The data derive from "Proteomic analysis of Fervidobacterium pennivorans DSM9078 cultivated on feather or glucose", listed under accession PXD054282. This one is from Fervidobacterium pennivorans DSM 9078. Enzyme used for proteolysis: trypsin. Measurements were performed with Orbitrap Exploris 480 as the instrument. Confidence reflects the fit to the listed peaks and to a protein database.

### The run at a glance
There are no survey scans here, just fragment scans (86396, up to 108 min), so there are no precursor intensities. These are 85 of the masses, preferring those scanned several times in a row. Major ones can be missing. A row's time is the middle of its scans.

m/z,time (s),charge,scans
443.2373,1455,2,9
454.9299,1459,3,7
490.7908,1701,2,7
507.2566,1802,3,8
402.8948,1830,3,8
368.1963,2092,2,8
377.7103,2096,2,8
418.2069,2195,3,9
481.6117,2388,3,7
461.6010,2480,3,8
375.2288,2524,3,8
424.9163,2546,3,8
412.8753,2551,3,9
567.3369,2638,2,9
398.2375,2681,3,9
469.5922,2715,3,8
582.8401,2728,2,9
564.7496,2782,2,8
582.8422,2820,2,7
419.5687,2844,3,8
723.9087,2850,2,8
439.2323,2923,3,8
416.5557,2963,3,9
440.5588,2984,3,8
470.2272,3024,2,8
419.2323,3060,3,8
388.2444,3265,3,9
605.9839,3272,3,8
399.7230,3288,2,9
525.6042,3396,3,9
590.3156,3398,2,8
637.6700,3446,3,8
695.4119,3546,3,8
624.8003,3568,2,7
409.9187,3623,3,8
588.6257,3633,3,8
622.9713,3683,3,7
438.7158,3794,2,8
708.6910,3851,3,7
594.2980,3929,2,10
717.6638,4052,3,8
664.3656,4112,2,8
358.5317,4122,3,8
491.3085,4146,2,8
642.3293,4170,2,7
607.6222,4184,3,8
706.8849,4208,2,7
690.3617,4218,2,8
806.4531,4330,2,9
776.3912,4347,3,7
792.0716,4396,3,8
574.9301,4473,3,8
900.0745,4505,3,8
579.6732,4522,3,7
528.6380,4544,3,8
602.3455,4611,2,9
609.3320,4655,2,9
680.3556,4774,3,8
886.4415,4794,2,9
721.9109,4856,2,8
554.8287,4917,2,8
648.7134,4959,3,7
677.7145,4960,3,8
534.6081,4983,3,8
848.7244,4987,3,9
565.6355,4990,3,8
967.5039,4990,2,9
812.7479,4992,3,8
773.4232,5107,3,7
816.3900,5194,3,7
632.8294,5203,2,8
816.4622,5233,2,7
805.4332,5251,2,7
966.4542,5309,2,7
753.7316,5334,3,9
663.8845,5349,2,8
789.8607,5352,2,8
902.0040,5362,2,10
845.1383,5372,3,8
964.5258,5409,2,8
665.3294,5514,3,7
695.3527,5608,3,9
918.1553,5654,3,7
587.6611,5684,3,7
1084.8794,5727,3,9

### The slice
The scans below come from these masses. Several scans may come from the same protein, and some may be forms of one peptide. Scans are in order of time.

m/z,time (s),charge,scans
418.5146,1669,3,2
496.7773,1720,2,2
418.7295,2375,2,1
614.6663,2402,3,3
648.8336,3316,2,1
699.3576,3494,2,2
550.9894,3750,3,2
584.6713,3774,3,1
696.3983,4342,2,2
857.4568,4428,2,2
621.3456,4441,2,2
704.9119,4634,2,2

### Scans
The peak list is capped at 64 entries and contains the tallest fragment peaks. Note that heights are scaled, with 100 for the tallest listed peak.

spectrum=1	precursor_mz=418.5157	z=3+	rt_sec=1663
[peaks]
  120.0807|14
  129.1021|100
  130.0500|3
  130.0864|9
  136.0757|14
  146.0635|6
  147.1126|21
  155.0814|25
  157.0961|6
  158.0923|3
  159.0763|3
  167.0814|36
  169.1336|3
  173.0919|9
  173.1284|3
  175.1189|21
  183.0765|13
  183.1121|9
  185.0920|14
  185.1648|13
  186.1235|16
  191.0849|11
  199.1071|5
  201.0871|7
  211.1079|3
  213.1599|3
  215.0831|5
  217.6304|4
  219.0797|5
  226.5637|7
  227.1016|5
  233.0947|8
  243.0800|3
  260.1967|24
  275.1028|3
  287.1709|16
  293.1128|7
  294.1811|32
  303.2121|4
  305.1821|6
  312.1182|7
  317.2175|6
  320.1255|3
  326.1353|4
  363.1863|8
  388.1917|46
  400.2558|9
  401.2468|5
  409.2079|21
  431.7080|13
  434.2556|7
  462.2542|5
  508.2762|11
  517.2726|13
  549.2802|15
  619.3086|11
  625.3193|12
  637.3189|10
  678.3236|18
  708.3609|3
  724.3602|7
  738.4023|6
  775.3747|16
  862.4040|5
Plausible peptides:
1) EMMSPEDMKR 0.99
Peaks accounted for:
| m/z | ion |
|---|---|
| 158.09 | y1-NH3+ |
| 175.12 | y1+ |
| 217.63 | y3++ |
| 233.09 | a2+ |
| 243.08 | b2-H2O+ |
| 303.21 | y2+ |
| 388.19 | y6++ |
| 431.71 | y7++ |
| 434.26 | y3+ |
| 549.28 | y4+ |
| 678.32 | y5+ |
| 775.37 | y6+ |
| 862.40 | y7+ |

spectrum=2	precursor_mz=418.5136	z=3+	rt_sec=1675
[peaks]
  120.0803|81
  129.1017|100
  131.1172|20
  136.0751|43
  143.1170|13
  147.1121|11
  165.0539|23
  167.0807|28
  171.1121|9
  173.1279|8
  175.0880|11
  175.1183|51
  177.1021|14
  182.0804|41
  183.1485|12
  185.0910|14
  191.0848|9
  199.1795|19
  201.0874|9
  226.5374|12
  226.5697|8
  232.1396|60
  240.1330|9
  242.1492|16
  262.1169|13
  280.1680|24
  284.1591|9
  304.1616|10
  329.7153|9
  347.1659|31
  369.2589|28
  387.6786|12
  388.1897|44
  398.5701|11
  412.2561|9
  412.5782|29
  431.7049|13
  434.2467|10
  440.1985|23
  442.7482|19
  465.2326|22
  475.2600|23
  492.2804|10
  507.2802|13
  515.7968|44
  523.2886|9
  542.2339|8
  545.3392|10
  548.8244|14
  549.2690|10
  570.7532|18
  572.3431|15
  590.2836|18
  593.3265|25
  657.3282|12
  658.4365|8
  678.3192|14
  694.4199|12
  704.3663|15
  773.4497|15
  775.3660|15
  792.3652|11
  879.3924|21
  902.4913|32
Same precursor as scan 1 and at about the same time. The peaks in common include that scan's y1+, y3+, y4+, y5+, y6+, y6++ and y7++.
Plausible peptides:
1) EMMSPEDMKR 0.90
Peaks accounted for:
| m/z | ion |
|---|---|
| 175.12 | y1+ |
| 388.19 | y6++ |
| 431.70 | y7++ |
| 434.25 | y3+ |
| 549.27 | y4+ |
| 678.32 | y5+ |
| 775.37 | y6+ |

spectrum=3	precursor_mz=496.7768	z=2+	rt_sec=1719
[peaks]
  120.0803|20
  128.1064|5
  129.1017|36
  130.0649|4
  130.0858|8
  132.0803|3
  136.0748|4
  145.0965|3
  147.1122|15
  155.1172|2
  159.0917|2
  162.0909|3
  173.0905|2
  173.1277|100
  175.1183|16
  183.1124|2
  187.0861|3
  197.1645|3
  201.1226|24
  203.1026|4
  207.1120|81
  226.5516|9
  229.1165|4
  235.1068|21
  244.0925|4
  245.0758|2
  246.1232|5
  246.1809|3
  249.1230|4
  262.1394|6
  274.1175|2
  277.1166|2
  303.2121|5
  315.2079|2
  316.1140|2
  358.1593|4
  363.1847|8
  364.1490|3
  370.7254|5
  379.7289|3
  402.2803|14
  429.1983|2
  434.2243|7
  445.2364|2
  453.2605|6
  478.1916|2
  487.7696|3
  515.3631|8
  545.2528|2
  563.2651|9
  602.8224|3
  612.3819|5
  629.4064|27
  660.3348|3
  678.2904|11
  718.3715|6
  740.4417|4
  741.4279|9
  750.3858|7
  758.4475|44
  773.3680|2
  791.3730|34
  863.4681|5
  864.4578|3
Plausible peptides:
1) SFENIVKR 0.90
Peaks accounted for:
| m/z | ion |
|---|---|
| 120.08 | F immonium |
| 175.12 | y1+ |
| 207.11 | a2+ |
| 235.11 | b2+ |
| 244.09 | int. EN |
| 249.12 | int. FE-CO |
| 277.12 | int. FE |
| 303.21 | y2+ |
| 315.21 | y5++ |
| 364.15 | b3+ |
| 370.73 | y6-H2O++ |
| 379.73 | y6++ |
| 402.28 | y3+ |
| 453.26 | y7++ |
| 478.19 | b4+ |
| 487.77 | precursor-H2O++ |
| 515.36 | y4+ |
| 612.38 | y5-NH3+ |
| 629.41 | y5+ |
| 740.44 | y6-H2O+ |
| 741.43 | y6-NH3+ |
| 758.45 | y6+ |
Looks chimeric with: TVLDEATDK/2 at m/z 496.25, with y1+ 147.11, b2+ 201.12, y2+ 262.14, y3+ 363.18, y4+ 434.22, y5+ 563.27, y6+ 678.29, y7+ 791.37

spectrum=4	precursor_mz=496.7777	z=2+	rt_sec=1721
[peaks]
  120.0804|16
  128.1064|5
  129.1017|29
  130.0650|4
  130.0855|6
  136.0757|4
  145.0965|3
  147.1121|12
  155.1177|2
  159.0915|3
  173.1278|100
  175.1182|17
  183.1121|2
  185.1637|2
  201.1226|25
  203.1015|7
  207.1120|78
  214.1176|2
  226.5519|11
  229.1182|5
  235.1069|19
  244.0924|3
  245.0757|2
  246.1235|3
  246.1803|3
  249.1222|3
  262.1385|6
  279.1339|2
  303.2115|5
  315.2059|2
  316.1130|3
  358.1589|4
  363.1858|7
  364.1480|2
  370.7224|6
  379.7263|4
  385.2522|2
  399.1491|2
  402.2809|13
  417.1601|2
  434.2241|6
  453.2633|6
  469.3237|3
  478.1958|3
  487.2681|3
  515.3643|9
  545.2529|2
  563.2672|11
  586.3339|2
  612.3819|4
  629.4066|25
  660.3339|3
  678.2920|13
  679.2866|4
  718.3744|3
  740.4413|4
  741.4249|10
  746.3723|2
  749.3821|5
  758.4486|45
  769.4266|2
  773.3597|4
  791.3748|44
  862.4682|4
The same precursor as scan 3 and at about the same time. Recurring here: that scan's y2+, y3+, y4+, y5+, y5++, y6+, y6++ and y7++.
Plausible peptides:
1) SFENIVKR 0.99
Peaks accounted for:
| m/z | ion |
|---|---|
| 120.08 | F immonium |
| 175.12 | y1+ |
| 207.11 | a2+ |
| 235.11 | b2+ |
| 244.09 | int. EN |
| 303.21 | y2+ |
| 315.21 | y5++ |
| 364.15 | b3+ |
| 370.72 | y6-H2O++ |
| 379.73 | y6++ |
| 385.25 | y3-NH3+ |
| 402.28 | y3+ |
| 453.26 | y7++ |
| 478.20 | b4+ |
| 515.36 | y4+ |
| 612.38 | y5-NH3+ |
| 629.41 | y5+ |
| 740.44 | y6-H2O+ |
| 741.42 | y6-NH3+ |
| 758.45 | y6+ |
Looks chimeric with: TVLDEATDK/2 at m/z 496.25, with y1+ 147.11, b2+ 201.12, y2+ 262.14, y3+ 363.19, y4+ 434.22, y5+ 563.27, y6+ 678.29, y7+ 791.37

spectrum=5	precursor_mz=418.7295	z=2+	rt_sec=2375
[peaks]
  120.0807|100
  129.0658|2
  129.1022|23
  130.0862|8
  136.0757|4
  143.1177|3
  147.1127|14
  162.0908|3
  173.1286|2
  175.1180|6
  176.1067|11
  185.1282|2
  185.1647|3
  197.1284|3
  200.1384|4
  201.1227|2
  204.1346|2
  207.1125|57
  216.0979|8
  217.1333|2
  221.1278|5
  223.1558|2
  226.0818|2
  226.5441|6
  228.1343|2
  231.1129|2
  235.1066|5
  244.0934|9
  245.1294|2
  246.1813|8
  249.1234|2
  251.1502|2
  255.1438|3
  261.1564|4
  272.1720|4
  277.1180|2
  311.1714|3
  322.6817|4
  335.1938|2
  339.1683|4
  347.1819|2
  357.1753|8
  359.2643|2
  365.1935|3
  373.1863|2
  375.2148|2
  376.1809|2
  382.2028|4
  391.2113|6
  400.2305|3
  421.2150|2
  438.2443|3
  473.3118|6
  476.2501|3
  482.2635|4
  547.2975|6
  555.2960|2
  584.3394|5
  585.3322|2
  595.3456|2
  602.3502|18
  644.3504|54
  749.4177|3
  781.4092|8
Against scan 3, this peptide measures about 156.09 Da lighter. Shared peaks include scan 3's b2+. Shifted by that mass: scan 3's y2+ to 147.11 (y1+ here), y3+ to 246.18 (y2+ here), y4+ to 359.26 (y3+ here), y5+ to 473.31 (y4+ here), y6+ to 602.35 (y5+ here).
Plausible peptides:
1) SFENIVK 0.99
Peaks accounted for:
| m/z | ion |
|---|---|
| 120.08 | F immonium |
| 129.10 | y1-H2O+ |
| 130.09 | y1-NH3+ |
| 147.11 | y1+ |
| 200.14 | int. NI-CO |
| 207.11 | a2+ |
| 216.10 | int. EN-CO |
| 226.08 | int. EN-H2O |
| 228.13 | int. NI |
| 235.11 | b2+ |
| 244.09 | int. EN |
| 246.18 | y2+ |
| 249.12 | int. FE-CO |
| 277.12 | int. FE |
| 339.17 | int. ENI-H2O |
| 357.18 | int. ENI |
| 359.26 | y3+ |
| 375.21 | y6++ |
| 473.31 | y4+ |
| 584.34 | y5-H2O+ |
| 602.35 | y5+ |
| 749.42 | y6+ |

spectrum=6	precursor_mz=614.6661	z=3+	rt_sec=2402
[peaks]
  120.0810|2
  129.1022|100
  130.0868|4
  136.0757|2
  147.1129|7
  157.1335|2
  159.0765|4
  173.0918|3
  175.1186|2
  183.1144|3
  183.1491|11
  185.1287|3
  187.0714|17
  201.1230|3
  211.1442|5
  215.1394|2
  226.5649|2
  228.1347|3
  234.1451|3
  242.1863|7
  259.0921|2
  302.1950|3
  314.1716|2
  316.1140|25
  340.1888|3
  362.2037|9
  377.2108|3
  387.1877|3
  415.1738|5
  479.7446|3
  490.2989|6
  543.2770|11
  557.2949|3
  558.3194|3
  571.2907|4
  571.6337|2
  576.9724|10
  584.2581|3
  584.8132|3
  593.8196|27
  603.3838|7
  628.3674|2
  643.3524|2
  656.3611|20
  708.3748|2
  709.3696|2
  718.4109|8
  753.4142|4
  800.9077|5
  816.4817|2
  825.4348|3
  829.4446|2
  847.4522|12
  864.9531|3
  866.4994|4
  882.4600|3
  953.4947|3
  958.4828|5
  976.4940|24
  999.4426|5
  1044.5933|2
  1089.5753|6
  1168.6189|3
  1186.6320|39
Plausible peptides:
1) IKGEEVPIEEDLKGASK 0.99
Peaks accounted for:
| m/z | ion |
|---|---|
| 129.10 | y1-H2O+ |
| 130.09 | y1-NH3+ |
| 147.11 | y1+ |
| 159.08 | int. AS |
| 173.09 | y4-NH3++ |
| 183.15 | int. PI-CO |
| 187.07 | int. GE |
| 211.14 | int. PI |
| 234.15 | y2+ |
| 242.19 | b2+ |
| 259.09 | int. EE |
| 302.20 | y6++ |
| 316.11 | int. GEE |
| 340.19 | int. PIE |
| 362.20 | y4+ |
| 377.21 | b7++ |
| 479.74 | y9-H2O++ |
| 490.30 | y5+ |
| 557.29 | b5+ |
| 576.97 | y16+++ |
| 584.26 | int. PIEED |
| 584.81 | y11-H2O++ |
| 593.82 | y11++ |
| 603.38 | y6+ |
| 628.37 | a6+ |
| 643.35 | y12++ |
| 656.36 | b6+ |
| 718.41 | y7+ |
| 753.41 | b7+ |
| 800.91 | y15++ |
| 829.44 | y8-H2O+ |
| 847.45 | y8+ |
| 864.95 | y16++ |
| 866.50 | b8+ |
| 958.48 | y9-H2O+ |
| 976.49 | y9+ |
| 1089.58 | y10+ |
| 1168.62 | y11-H2O+ |
| 1186.63 | y11+ |

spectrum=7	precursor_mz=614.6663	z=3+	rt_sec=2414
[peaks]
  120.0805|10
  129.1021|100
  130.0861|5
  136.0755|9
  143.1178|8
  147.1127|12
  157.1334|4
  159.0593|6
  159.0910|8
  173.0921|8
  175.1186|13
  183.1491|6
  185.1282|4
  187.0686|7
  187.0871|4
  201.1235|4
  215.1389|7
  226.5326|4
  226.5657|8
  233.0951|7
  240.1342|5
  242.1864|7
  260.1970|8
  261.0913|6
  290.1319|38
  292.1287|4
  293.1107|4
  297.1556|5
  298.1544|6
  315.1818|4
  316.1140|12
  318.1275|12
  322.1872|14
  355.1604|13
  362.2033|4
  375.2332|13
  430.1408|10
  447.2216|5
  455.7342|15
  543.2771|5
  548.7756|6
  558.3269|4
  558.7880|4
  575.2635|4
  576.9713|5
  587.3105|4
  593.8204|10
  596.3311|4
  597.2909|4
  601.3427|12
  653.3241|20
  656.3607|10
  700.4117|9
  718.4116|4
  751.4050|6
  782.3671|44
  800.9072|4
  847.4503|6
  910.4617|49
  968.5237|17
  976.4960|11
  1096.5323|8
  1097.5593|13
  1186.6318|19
The same precursor as scan 6 and at about the same time. The peaks in common include that scan's y4+, y7+, y8+, y9+, y11+, y11++, y15++ and y16+++.
Plausible peptides:
1) IKGEEVPIEEDLKGASK 0.90
Peaks accounted for:
| m/z | ion |
|---|---|
| 129.10 | y1-H2O+ |
| 130.09 | y1-NH3+ |
| 147.11 | y1+ |
| 173.09 | y4-NH3++ |
| 242.19 | b2+ |
| 362.20 | y4+ |
| 576.97 | y16+++ |
| 593.82 | y11++ |
| 656.36 | b6+ |
| 718.41 | y7+ |
| 800.91 | y15++ |
| 847.45 | y8+ |
| 976.50 | y9+ |
| 1186.63 | y11+ |

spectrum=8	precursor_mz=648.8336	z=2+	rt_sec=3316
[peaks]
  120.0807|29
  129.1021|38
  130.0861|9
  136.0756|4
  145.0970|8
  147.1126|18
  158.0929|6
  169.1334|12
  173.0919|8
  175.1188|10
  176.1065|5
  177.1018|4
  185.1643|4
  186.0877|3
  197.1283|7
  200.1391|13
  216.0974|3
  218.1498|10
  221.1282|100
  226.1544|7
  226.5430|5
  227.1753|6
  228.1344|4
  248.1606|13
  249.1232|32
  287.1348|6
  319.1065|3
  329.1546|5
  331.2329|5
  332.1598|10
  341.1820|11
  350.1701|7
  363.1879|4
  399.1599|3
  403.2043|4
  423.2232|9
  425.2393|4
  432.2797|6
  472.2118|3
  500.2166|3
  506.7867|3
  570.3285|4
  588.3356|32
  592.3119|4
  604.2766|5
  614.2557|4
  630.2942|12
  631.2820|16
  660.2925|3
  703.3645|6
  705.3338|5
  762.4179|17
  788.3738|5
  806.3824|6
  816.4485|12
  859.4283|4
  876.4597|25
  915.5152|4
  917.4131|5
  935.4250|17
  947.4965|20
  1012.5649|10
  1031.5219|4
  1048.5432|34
Plausible peptides:
1) TFTANLGC[+57.0215]TLAK 0.99
Peaks accounted for:
| m/z | ion |
|---|---|
| 120.08 | F immonium |
| 129.10 | y1-H2O+ |
| 130.09 | y1-NH3+ |
| 145.10 | int. TA-CO |
| 147.11 | y1+ |
| 158.09 | int. AN-CO |
| 173.09 | int. TA |
| 186.09 | int. AN |
| 200.14 | y2-H2O+ |
| 218.15 | y2+ |
| 221.13 | a2+ |
| 228.13 | int. NL |
| 249.12 | b2+ |
| 287.13 | int. TAN |
| 319.11 | int. GC[+57.0215]T |
| 331.23 | y3+ |
| 332.16 | b3-H2O+ |
| 350.17 | b3+ |
| 432.28 | y4+ |
| 592.31 | y5+ |
| 762.42 | y7+ |
| 859.43 | y8-NH3+ |
| 876.46 | y8+ |
| 947.50 | y9+ |
| 1031.52 | y10-NH3+ |
| 1048.54 | y10+ |

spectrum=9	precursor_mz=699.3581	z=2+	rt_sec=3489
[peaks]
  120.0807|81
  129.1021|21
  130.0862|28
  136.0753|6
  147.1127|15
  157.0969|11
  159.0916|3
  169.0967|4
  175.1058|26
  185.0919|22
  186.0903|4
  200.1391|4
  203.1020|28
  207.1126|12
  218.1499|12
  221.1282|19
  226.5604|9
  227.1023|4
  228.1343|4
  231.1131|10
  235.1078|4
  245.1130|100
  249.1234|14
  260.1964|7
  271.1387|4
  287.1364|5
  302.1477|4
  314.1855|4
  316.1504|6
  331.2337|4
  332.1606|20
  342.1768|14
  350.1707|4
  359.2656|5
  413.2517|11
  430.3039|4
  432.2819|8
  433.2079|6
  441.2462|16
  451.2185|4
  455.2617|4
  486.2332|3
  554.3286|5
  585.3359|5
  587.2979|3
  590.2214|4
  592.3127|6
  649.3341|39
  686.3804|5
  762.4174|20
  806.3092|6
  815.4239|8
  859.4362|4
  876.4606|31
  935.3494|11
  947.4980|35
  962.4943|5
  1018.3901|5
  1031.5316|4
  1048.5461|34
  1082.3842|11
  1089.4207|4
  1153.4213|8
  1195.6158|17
Against scan 8, the neutral mass is about 101.05 Da heavier. Recurring here: scan 8's y2+, y3+, y4+, y5+, y7+, y8+, y9+ and y10+. Shifted by that mass: that scan's b2+ to 350.17 (b3+ here), b3+ to 451.22 (b4+ here).
Plausible peptides:
1) TTFTANLGC[+57.0215]TLAK 0.99
Peaks accounted for:
| m/z | ion |
|---|---|
| 120.08 | F immonium |
| 129.10 | y1-H2O+ |
| 130.09 | y1-NH3+ |
| 147.11 | y1+ |
| 175.11 | a2+ |
| 185.09 | b2-H2O+ |
| 200.14 | y2-H2O+ |
| 203.10 | b2+ |
| 218.15 | y2+ |
| 221.13 | int. TF-CO |
| 228.13 | int. NL |
| 231.11 | int. TF-H2O |
| 249.12 | int. TF |
| 287.14 | int. TAN |
| 331.23 | y3+ |
| 332.16 | b3-H2O+ |
| 350.17 | b3+ |
| 432.28 | y4+ |
| 433.21 | b4-H2O+ |
| 451.22 | b4+ |
| 592.31 | y5+ |
| 649.33 | y6+ |
| 762.42 | y7+ |
| 859.44 | y8-NH3+ |
| 876.46 | y8+ |
| 947.50 | y9+ |
| 1048.55 | y10+ |
| 1195.62 | y11+ |

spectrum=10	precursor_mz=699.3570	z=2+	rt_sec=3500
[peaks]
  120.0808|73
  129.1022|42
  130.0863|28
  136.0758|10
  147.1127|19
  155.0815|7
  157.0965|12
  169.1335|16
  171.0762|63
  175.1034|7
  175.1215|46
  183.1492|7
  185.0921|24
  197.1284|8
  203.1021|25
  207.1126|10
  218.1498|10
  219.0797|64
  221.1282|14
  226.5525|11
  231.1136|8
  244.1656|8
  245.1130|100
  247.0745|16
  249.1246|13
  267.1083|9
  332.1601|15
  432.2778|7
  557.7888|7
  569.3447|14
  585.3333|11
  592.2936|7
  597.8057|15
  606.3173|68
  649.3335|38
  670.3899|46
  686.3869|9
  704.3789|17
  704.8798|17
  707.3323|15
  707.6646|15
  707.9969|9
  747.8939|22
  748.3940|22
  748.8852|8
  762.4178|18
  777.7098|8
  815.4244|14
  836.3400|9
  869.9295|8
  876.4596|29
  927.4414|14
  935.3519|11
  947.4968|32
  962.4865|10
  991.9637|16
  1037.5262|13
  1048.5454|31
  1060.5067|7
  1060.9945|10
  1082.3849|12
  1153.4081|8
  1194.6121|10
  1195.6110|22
Same precursor as scan 9 and at about the same time. Recurring here: scan 9's y2+, y4+, y6+, y7+, y8+, y9+, y10+ and y11+.
Plausible peptides:
1) TTFTANLGC[+57.0215]TLAK 0.99
Peaks accounted for:
| m/z | ion |
|---|---|
| 120.08 | F immonium |
| 129.10 | y1-H2O+ |
| 130.09 | y1-NH3+ |
| 147.11 | y1+ |
| 185.09 | b2-H2O+ |
| 203.10 | b2+ |
| 218.15 | y2+ |
| 332.16 | b3-H2O+ |
| 432.28 | y4+ |
| 649.33 | y6+ |
| 762.42 | y7+ |
| 876.46 | y8+ |
| 947.50 | y9+ |
| 1048.55 | y10+ |
| 1195.61 | y11+ |

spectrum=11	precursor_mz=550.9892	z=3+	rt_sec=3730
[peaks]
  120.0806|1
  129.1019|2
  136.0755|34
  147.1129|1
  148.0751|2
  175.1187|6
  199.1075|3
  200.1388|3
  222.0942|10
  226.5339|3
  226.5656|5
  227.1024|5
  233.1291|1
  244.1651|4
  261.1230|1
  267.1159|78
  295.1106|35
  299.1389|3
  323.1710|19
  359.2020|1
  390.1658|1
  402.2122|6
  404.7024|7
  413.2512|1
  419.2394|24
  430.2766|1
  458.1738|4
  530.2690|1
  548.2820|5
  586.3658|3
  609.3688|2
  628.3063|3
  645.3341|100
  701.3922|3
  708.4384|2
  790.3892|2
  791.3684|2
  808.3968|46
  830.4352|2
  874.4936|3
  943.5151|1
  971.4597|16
Plausible peptides:
1) NKGIPVVLEDGVVVGR 0.90
Peaks accounted for:
| m/z | ion |
|---|---|
| 175.12 | y1+ |
| 413.25 | b4+ |
| 430.28 | y4+ |
| 586.37 | y6+ |
| 609.37 | b6+ |
| 701.39 | y7+ |
| 708.44 | b7+ |
| 830.44 | y8+ |
| 943.52 | y9+ |

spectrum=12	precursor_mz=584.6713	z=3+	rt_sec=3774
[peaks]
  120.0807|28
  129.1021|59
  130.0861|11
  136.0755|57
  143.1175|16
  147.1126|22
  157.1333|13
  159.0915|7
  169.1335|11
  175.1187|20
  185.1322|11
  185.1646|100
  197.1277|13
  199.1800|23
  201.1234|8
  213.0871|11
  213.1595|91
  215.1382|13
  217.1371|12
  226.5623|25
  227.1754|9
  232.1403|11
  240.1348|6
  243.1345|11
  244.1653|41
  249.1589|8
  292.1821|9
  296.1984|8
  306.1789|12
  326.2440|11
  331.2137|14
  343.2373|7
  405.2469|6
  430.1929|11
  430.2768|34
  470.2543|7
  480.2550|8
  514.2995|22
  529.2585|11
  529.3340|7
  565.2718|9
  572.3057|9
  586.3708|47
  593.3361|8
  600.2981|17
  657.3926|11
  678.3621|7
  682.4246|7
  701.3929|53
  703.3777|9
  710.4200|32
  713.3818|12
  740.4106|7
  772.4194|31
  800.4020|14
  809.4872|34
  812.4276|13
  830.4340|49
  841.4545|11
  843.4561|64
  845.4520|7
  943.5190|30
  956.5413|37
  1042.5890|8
Against scan 11, the neutral mass is about 101.05 Da heavier. The peaks in common include scan 11's y1+, y4+, y6+, y7+, y8+ and y9+. Moved by the same mass: scan 11's b4+ to 514.30 (b5+ here), b6+ to 710.42 (b7+ here), b7+ to 809.49 (b8+ here).
Plausible peptides:
1) TNKGIPVVLEDGVVVGR 0.99
Peaks accounted for:
| m/z | ion |
|---|---|
| 175.12 | y1+ |
| 232.14 | y2+ |
| 296.20 | int. PVV |
| 306.18 | b6++ |
| 405.25 | b8++ |
| 430.28 | y4+ |
| 514.30 | b5+ |
| 586.37 | y6+ |
| 593.34 | b6-H2O+ |
| 682.42 | a7+ |
| 701.39 | y7+ |
| 710.42 | b7+ |
| 809.49 | b8+ |
| 812.43 | y8-H2O+ |
| 830.43 | y8+ |
| 943.52 | y9+ |
| 1042.59 | y10+ |

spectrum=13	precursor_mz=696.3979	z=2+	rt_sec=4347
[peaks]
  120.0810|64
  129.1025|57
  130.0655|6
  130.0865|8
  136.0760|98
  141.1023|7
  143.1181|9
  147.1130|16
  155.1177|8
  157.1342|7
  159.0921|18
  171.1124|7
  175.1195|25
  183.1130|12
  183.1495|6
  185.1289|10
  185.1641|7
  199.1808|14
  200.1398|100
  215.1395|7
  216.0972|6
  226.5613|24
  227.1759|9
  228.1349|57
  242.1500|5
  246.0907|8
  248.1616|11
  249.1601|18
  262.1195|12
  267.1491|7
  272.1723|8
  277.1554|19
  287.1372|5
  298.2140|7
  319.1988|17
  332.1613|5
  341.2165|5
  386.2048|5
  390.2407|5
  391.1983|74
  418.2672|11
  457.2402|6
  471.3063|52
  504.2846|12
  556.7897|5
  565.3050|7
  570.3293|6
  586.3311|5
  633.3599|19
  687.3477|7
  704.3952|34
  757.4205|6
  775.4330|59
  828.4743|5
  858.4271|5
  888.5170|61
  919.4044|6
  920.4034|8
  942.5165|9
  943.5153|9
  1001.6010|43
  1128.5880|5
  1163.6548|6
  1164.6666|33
Plausible peptides:
1) NLYLLAASQVATK 0.99
Peaks accounted for:
| m/z | ion |
|---|---|
| 129.10 | y1-H2O+ |
| 130.09 | y1-NH3+ |
| 136.08 | Y immonium |
| 143.12 | int. VA-CO |
| 147.11 | y1+ |
| 157.13 | int. LA-CO |
| 171.11 | int. VA |
| 185.13 | int. LA |
| 199.18 | int. LL-CO |
| 200.14 | a2+ |
| 216.10 | int. SQ |
| 227.18 | int. LL |
| 228.13 | b2+ |
| 248.16 | y2+ |
| 249.16 | int. LY-CO |
| 277.16 | int. LY |
| 287.14 | int. ASQ |
| 298.21 | int. LLA |
| 319.20 | y3+ |
| 386.20 | int. ASQV |
| 390.24 | int. LYL |
| 391.20 | b3+ |
| 418.27 | y4+ |
| 504.28 | b4+ |
| 633.36 | y6+ |
| 704.40 | y7+ |
| 757.42 | y8-H2O+ |
| 775.43 | y8+ |
| 888.52 | y9+ |
| 1001.60 | y10+ |
| 1164.67 | y11+ |

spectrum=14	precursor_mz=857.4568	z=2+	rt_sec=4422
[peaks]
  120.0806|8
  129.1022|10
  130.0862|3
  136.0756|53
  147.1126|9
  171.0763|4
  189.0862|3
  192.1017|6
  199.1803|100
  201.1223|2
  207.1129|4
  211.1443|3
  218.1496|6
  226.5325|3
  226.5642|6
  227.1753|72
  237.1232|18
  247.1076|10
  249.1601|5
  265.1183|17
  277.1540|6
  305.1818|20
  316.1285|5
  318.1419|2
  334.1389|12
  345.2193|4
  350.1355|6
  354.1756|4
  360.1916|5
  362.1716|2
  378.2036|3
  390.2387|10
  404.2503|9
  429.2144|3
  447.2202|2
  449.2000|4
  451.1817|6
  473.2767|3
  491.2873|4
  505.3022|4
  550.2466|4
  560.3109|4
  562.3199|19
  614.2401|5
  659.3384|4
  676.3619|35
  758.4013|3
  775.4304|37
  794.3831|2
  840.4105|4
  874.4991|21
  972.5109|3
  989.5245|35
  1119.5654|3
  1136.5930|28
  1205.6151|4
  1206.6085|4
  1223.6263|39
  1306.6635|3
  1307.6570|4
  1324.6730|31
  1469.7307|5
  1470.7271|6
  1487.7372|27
Plausible peptides:
1) IIYTSFDVVNGTVSAK 0.99
Peaks accounted for:
| m/z | ion |
|---|---|
| 120.08 | F immonium |
| 129.10 | y1-H2O+ |
| 130.09 | y1-NH3+ |
| 136.08 | Y immonium |
| 147.11 | y1+ |
| 171.08 | int. TS-H2O |
| 189.09 | int. TS |
| 199.18 | a2+ |
| 201.12 | y2-NH3+ |
| 218.15 | y2+ |
| 227.18 | b2+ |
| 237.12 | int. YT-CO |
| 247.11 | int. YT-H2O |
| 249.16 | int. IY-CO |
| 265.12 | int. YT |
| 277.15 | int. IY |
| 305.18 | y3+ |
| 350.14 | int. SFD |
| 360.19 | int. IYT-H2O |
| 362.17 | int. FDV |
| 378.20 | int. IYT |
| 390.24 | b3+ |
| 404.25 | y4+ |
| 449.20 | int. SFDV |
| 451.18 | int. TSFD |
| 473.28 | b4-H2O+ |
| 491.29 | b4+ |
| 505.30 | y5+ |
| 560.31 | b5-H2O+ |
| 562.32 | y6+ |
| 659.34 | y7-NH3+ |
| 676.36 | y7+ |
| 758.40 | y8-NH3+ |
| 775.43 | y8+ |
| 840.41 | b7+ |
| 874.50 | y9+ |
| 989.52 | y10+ |
| 1119.57 | y11-NH3+ |
| 1136.59 | y11+ |
| 1205.62 | y12-H2O+ |
| 1206.61 | y12-NH3+ |
| 1223.63 | y12+ |
| 1306.66 | y13-H2O+ |
| 1307.66 | y13-NH3+ |
| 1324.67 | y13+ |
| 1469.73 | y14-H2O+ |
| 1470.73 | y14-H2O+ iso1 |
| 1487.74 | y14+ |

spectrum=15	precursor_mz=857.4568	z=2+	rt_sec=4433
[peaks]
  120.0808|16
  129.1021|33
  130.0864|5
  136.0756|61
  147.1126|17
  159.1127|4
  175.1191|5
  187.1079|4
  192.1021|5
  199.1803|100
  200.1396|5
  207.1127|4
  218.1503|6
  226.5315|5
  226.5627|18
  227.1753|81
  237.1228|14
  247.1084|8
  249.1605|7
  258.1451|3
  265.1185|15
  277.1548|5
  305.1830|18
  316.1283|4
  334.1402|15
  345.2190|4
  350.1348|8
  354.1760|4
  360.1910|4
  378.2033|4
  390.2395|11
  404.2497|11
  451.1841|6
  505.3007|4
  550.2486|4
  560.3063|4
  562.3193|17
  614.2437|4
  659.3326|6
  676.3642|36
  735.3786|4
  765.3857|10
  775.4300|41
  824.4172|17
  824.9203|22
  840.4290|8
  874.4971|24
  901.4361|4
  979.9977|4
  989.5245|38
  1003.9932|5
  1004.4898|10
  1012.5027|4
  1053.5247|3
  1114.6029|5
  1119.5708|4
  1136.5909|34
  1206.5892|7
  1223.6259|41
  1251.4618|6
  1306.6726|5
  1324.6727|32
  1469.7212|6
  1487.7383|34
The same precursor as scan 14 and at about the same time. Shared peaks include that scan's y7+, y8+, y9+, y10+, y11+, y12+, y13+ and y14+.
Plausible peptides:
1) IIYTSFDVVNGTVSAK 0.99
Peaks accounted for:
| m/z | ion |
|---|---|
| 120.08 | F immonium |
| 129.10 | y1-H2O+ |
| 130.09 | y1-NH3+ |
| 136.08 | Y immonium |
| 147.11 | y1+ |
| 159.11 | int. VS-CO |
| 187.11 | int. VS |
| 199.18 | a2+ |
| 200.14 | y2-H2O+ |
| 218.15 | y2+ |
| 227.18 | b2+ |
| 237.12 | int. YT-CO |
| 247.11 | int. YT-H2O |
| 249.16 | int. IY-CO |
| 258.15 | int. GTV |
| 265.12 | int. YT |
| 277.15 | int. IY |
| 305.18 | y3+ |
| 350.13 | int. SFD |
| 360.19 | int. IYT-H2O |
| 378.20 | int. IYT |
| 390.24 | b3+ |
| 404.25 | y4+ |
| 451.18 | int. TSFD |
| 505.30 | y5+ |
| 560.31 | b5-H2O+ |
| 562.32 | y6+ |
| 659.33 | y7-NH3+ |
| 676.36 | y7+ |
| 775.43 | y8+ |
| 874.50 | y9+ |
| 989.52 | y10+ |
| 1119.57 | y11-NH3+ |
| 1136.59 | y11+ |
| 1206.59 | y12-NH3+ |
| 1223.63 | y12+ |
| 1306.67 | y13-H2O+ |
| 1324.67 | y13+ |
| 1469.72 | y14-H2O+ |
| 1487.74 | y14+ |

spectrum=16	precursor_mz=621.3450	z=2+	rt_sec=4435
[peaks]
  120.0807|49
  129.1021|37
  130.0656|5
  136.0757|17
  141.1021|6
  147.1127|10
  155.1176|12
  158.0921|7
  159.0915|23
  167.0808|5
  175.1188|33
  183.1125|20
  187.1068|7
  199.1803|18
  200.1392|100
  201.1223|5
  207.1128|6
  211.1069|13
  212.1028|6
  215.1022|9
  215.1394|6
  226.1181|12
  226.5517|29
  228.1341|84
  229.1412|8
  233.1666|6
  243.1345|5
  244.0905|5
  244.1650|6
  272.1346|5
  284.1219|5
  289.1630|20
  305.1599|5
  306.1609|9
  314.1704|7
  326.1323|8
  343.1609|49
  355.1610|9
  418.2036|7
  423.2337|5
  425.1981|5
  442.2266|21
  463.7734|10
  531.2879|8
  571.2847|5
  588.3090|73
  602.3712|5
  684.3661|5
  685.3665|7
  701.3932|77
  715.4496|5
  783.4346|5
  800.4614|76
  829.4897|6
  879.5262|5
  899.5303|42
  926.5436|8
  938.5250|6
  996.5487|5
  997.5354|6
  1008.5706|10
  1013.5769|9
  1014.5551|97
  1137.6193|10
Plausible peptides:
1) NLDVVLGLENR 0.99
Peaks accounted for:
| m/z | ion |
|---|---|
| 158.09 | y1-NH3+ |
| 175.12 | y1+ |
| 187.11 | int. DV-CO |
| 200.14 | a2+ |
| 211.11 | b2-NH3+ |
| 215.10 | int. DV |
| 215.14 | int. LE-CO |
| 228.13 | b2+ |
| 243.13 | int. LE |
| 244.09 | int. EN |
| 272.13 | y2-NH3+ |
| 289.16 | y2+ |
| 314.17 | int. DVV |
| 326.13 | b3-NH3+ |
| 343.16 | b3+ |
| 418.20 | y3+ |
| 425.20 | b4-NH3+ |
| 442.23 | b4+ |
| 531.29 | y4+ |
| 571.28 | y5-NH3+ |
| 588.31 | y5+ |
| 684.37 | y6-NH3+ |
| 701.39 | y6+ |
| 783.43 | y7-NH3+ |
| 800.46 | y7+ |
| 899.53 | y8+ |
| 996.55 | y9-H2O+ |
| 997.54 | y9-NH3+ |
| 1014.56 | y9+ |

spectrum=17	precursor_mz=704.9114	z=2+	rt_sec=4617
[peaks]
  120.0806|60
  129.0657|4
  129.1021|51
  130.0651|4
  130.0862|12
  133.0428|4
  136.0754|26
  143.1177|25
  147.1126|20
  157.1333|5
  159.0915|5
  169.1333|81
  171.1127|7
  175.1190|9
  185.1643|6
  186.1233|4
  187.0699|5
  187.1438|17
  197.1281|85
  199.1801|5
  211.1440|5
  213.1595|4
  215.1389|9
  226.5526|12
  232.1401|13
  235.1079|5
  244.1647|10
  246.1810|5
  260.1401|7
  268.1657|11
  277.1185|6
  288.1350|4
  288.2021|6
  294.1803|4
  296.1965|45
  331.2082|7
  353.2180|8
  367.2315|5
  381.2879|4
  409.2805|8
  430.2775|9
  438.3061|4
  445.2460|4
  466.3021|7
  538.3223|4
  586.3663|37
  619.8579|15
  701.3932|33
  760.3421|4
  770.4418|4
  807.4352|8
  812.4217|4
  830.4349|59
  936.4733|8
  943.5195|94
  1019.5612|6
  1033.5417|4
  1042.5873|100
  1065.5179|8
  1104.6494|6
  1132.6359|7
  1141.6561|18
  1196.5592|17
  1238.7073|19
Compared with scan 11, this peptide measures about 242.14 Da lighter. Shared peaks include scan 11's y1+, y4+, y6+, y7+, y8+ and y9+. Moved by the same mass: that scan's b4+ to 171.11 (b2+ here), b6+ to 367.23 (b4+ here), b7+ to 466.30 (b5+ here).
Plausible peptides:
1) GIPVVLEDGVVVGR 0.99
Peaks accounted for:
| m/z | ion |
|---|---|
| 143.12 | a2+ |
| 169.13 | int. PV-CO |
| 171.11 | b2+ |
| 175.12 | y1+ |
| 185.16 | int. VL-CO |
| 197.13 | int. PV |
| 211.14 | int. IP |
| 213.16 | int. VL |
| 232.14 | y2+ |
| 268.17 | b3+ |
| 296.20 | int. PVV |
| 331.21 | y3+ |
| 367.23 | b4+ |
| 409.28 | int. IPVV |
| 430.28 | y4+ |
| 438.31 | a5+ |
| 466.30 | b5+ |
| 538.32 | int. PVVLE |
| 586.37 | y6+ |
| 619.86 | y12++ |
| 701.39 | y7+ |
| 812.42 | y8-H2O+ |
| 830.43 | y8+ |
| 943.52 | y9+ |
| 1042.59 | y10+ |
| 1141.66 | y11+ |
| 1238.71 | y12+ |

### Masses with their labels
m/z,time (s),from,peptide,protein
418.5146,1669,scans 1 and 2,EMMSPEDMKR,Septum site-determining protein MinD (H9UEZ0)
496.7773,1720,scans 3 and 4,SFENIVKR,Septum site-determining protein MinD (H9UEZ0)
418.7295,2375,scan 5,SFENIVK,Septum site-determining protein MinD (H9UEZ0)
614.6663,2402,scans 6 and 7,IKGEEVPIEEDLKGASK,Septum site-determining protein MinD (H9UEZ0)
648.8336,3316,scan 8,TFTANLGC[+57.0215]TLAK,Septum site-determining protein MinD (H9UEZ0)
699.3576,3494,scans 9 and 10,TTFTANLGC[+57.0215]TLAK,Septum site-determining protein MinD (H9UEZ0)
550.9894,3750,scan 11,NKGIPVVLEDGVVVGR,Septum site-determining protein MinD (H9UEZ0)
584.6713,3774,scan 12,TNKGIPVVLEDGVVVGR,Septum site-determining protein MinD (H9UEZ0)
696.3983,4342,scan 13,NLYLLAASQVATK,Septum site-determining protein MinD (H9UEZ0)
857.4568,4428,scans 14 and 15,IIYTSFDVVNGTVSAK,Septum site-determining protein MinD (H9UEZ0)
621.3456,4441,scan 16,NLDVVLGLENR,Septum site-determining protein MinD (H9UEZ0)
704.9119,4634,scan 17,GIPVVLEDGVVVGR,Septum site-determining protein MinD (H9UEZ0)

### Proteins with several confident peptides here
- Scans 1, 2, 3, 4, 5, 6, 7, 8, 9, 10, 11, 12, 13, 14, 15, 16 and 17: 12 peptides of Septum site-determining protein MinD (Ferpe_2036, H9UEZ0). These scans cover residues 19-31, 47-73, 84-106 and 216-257 of its 270 residues.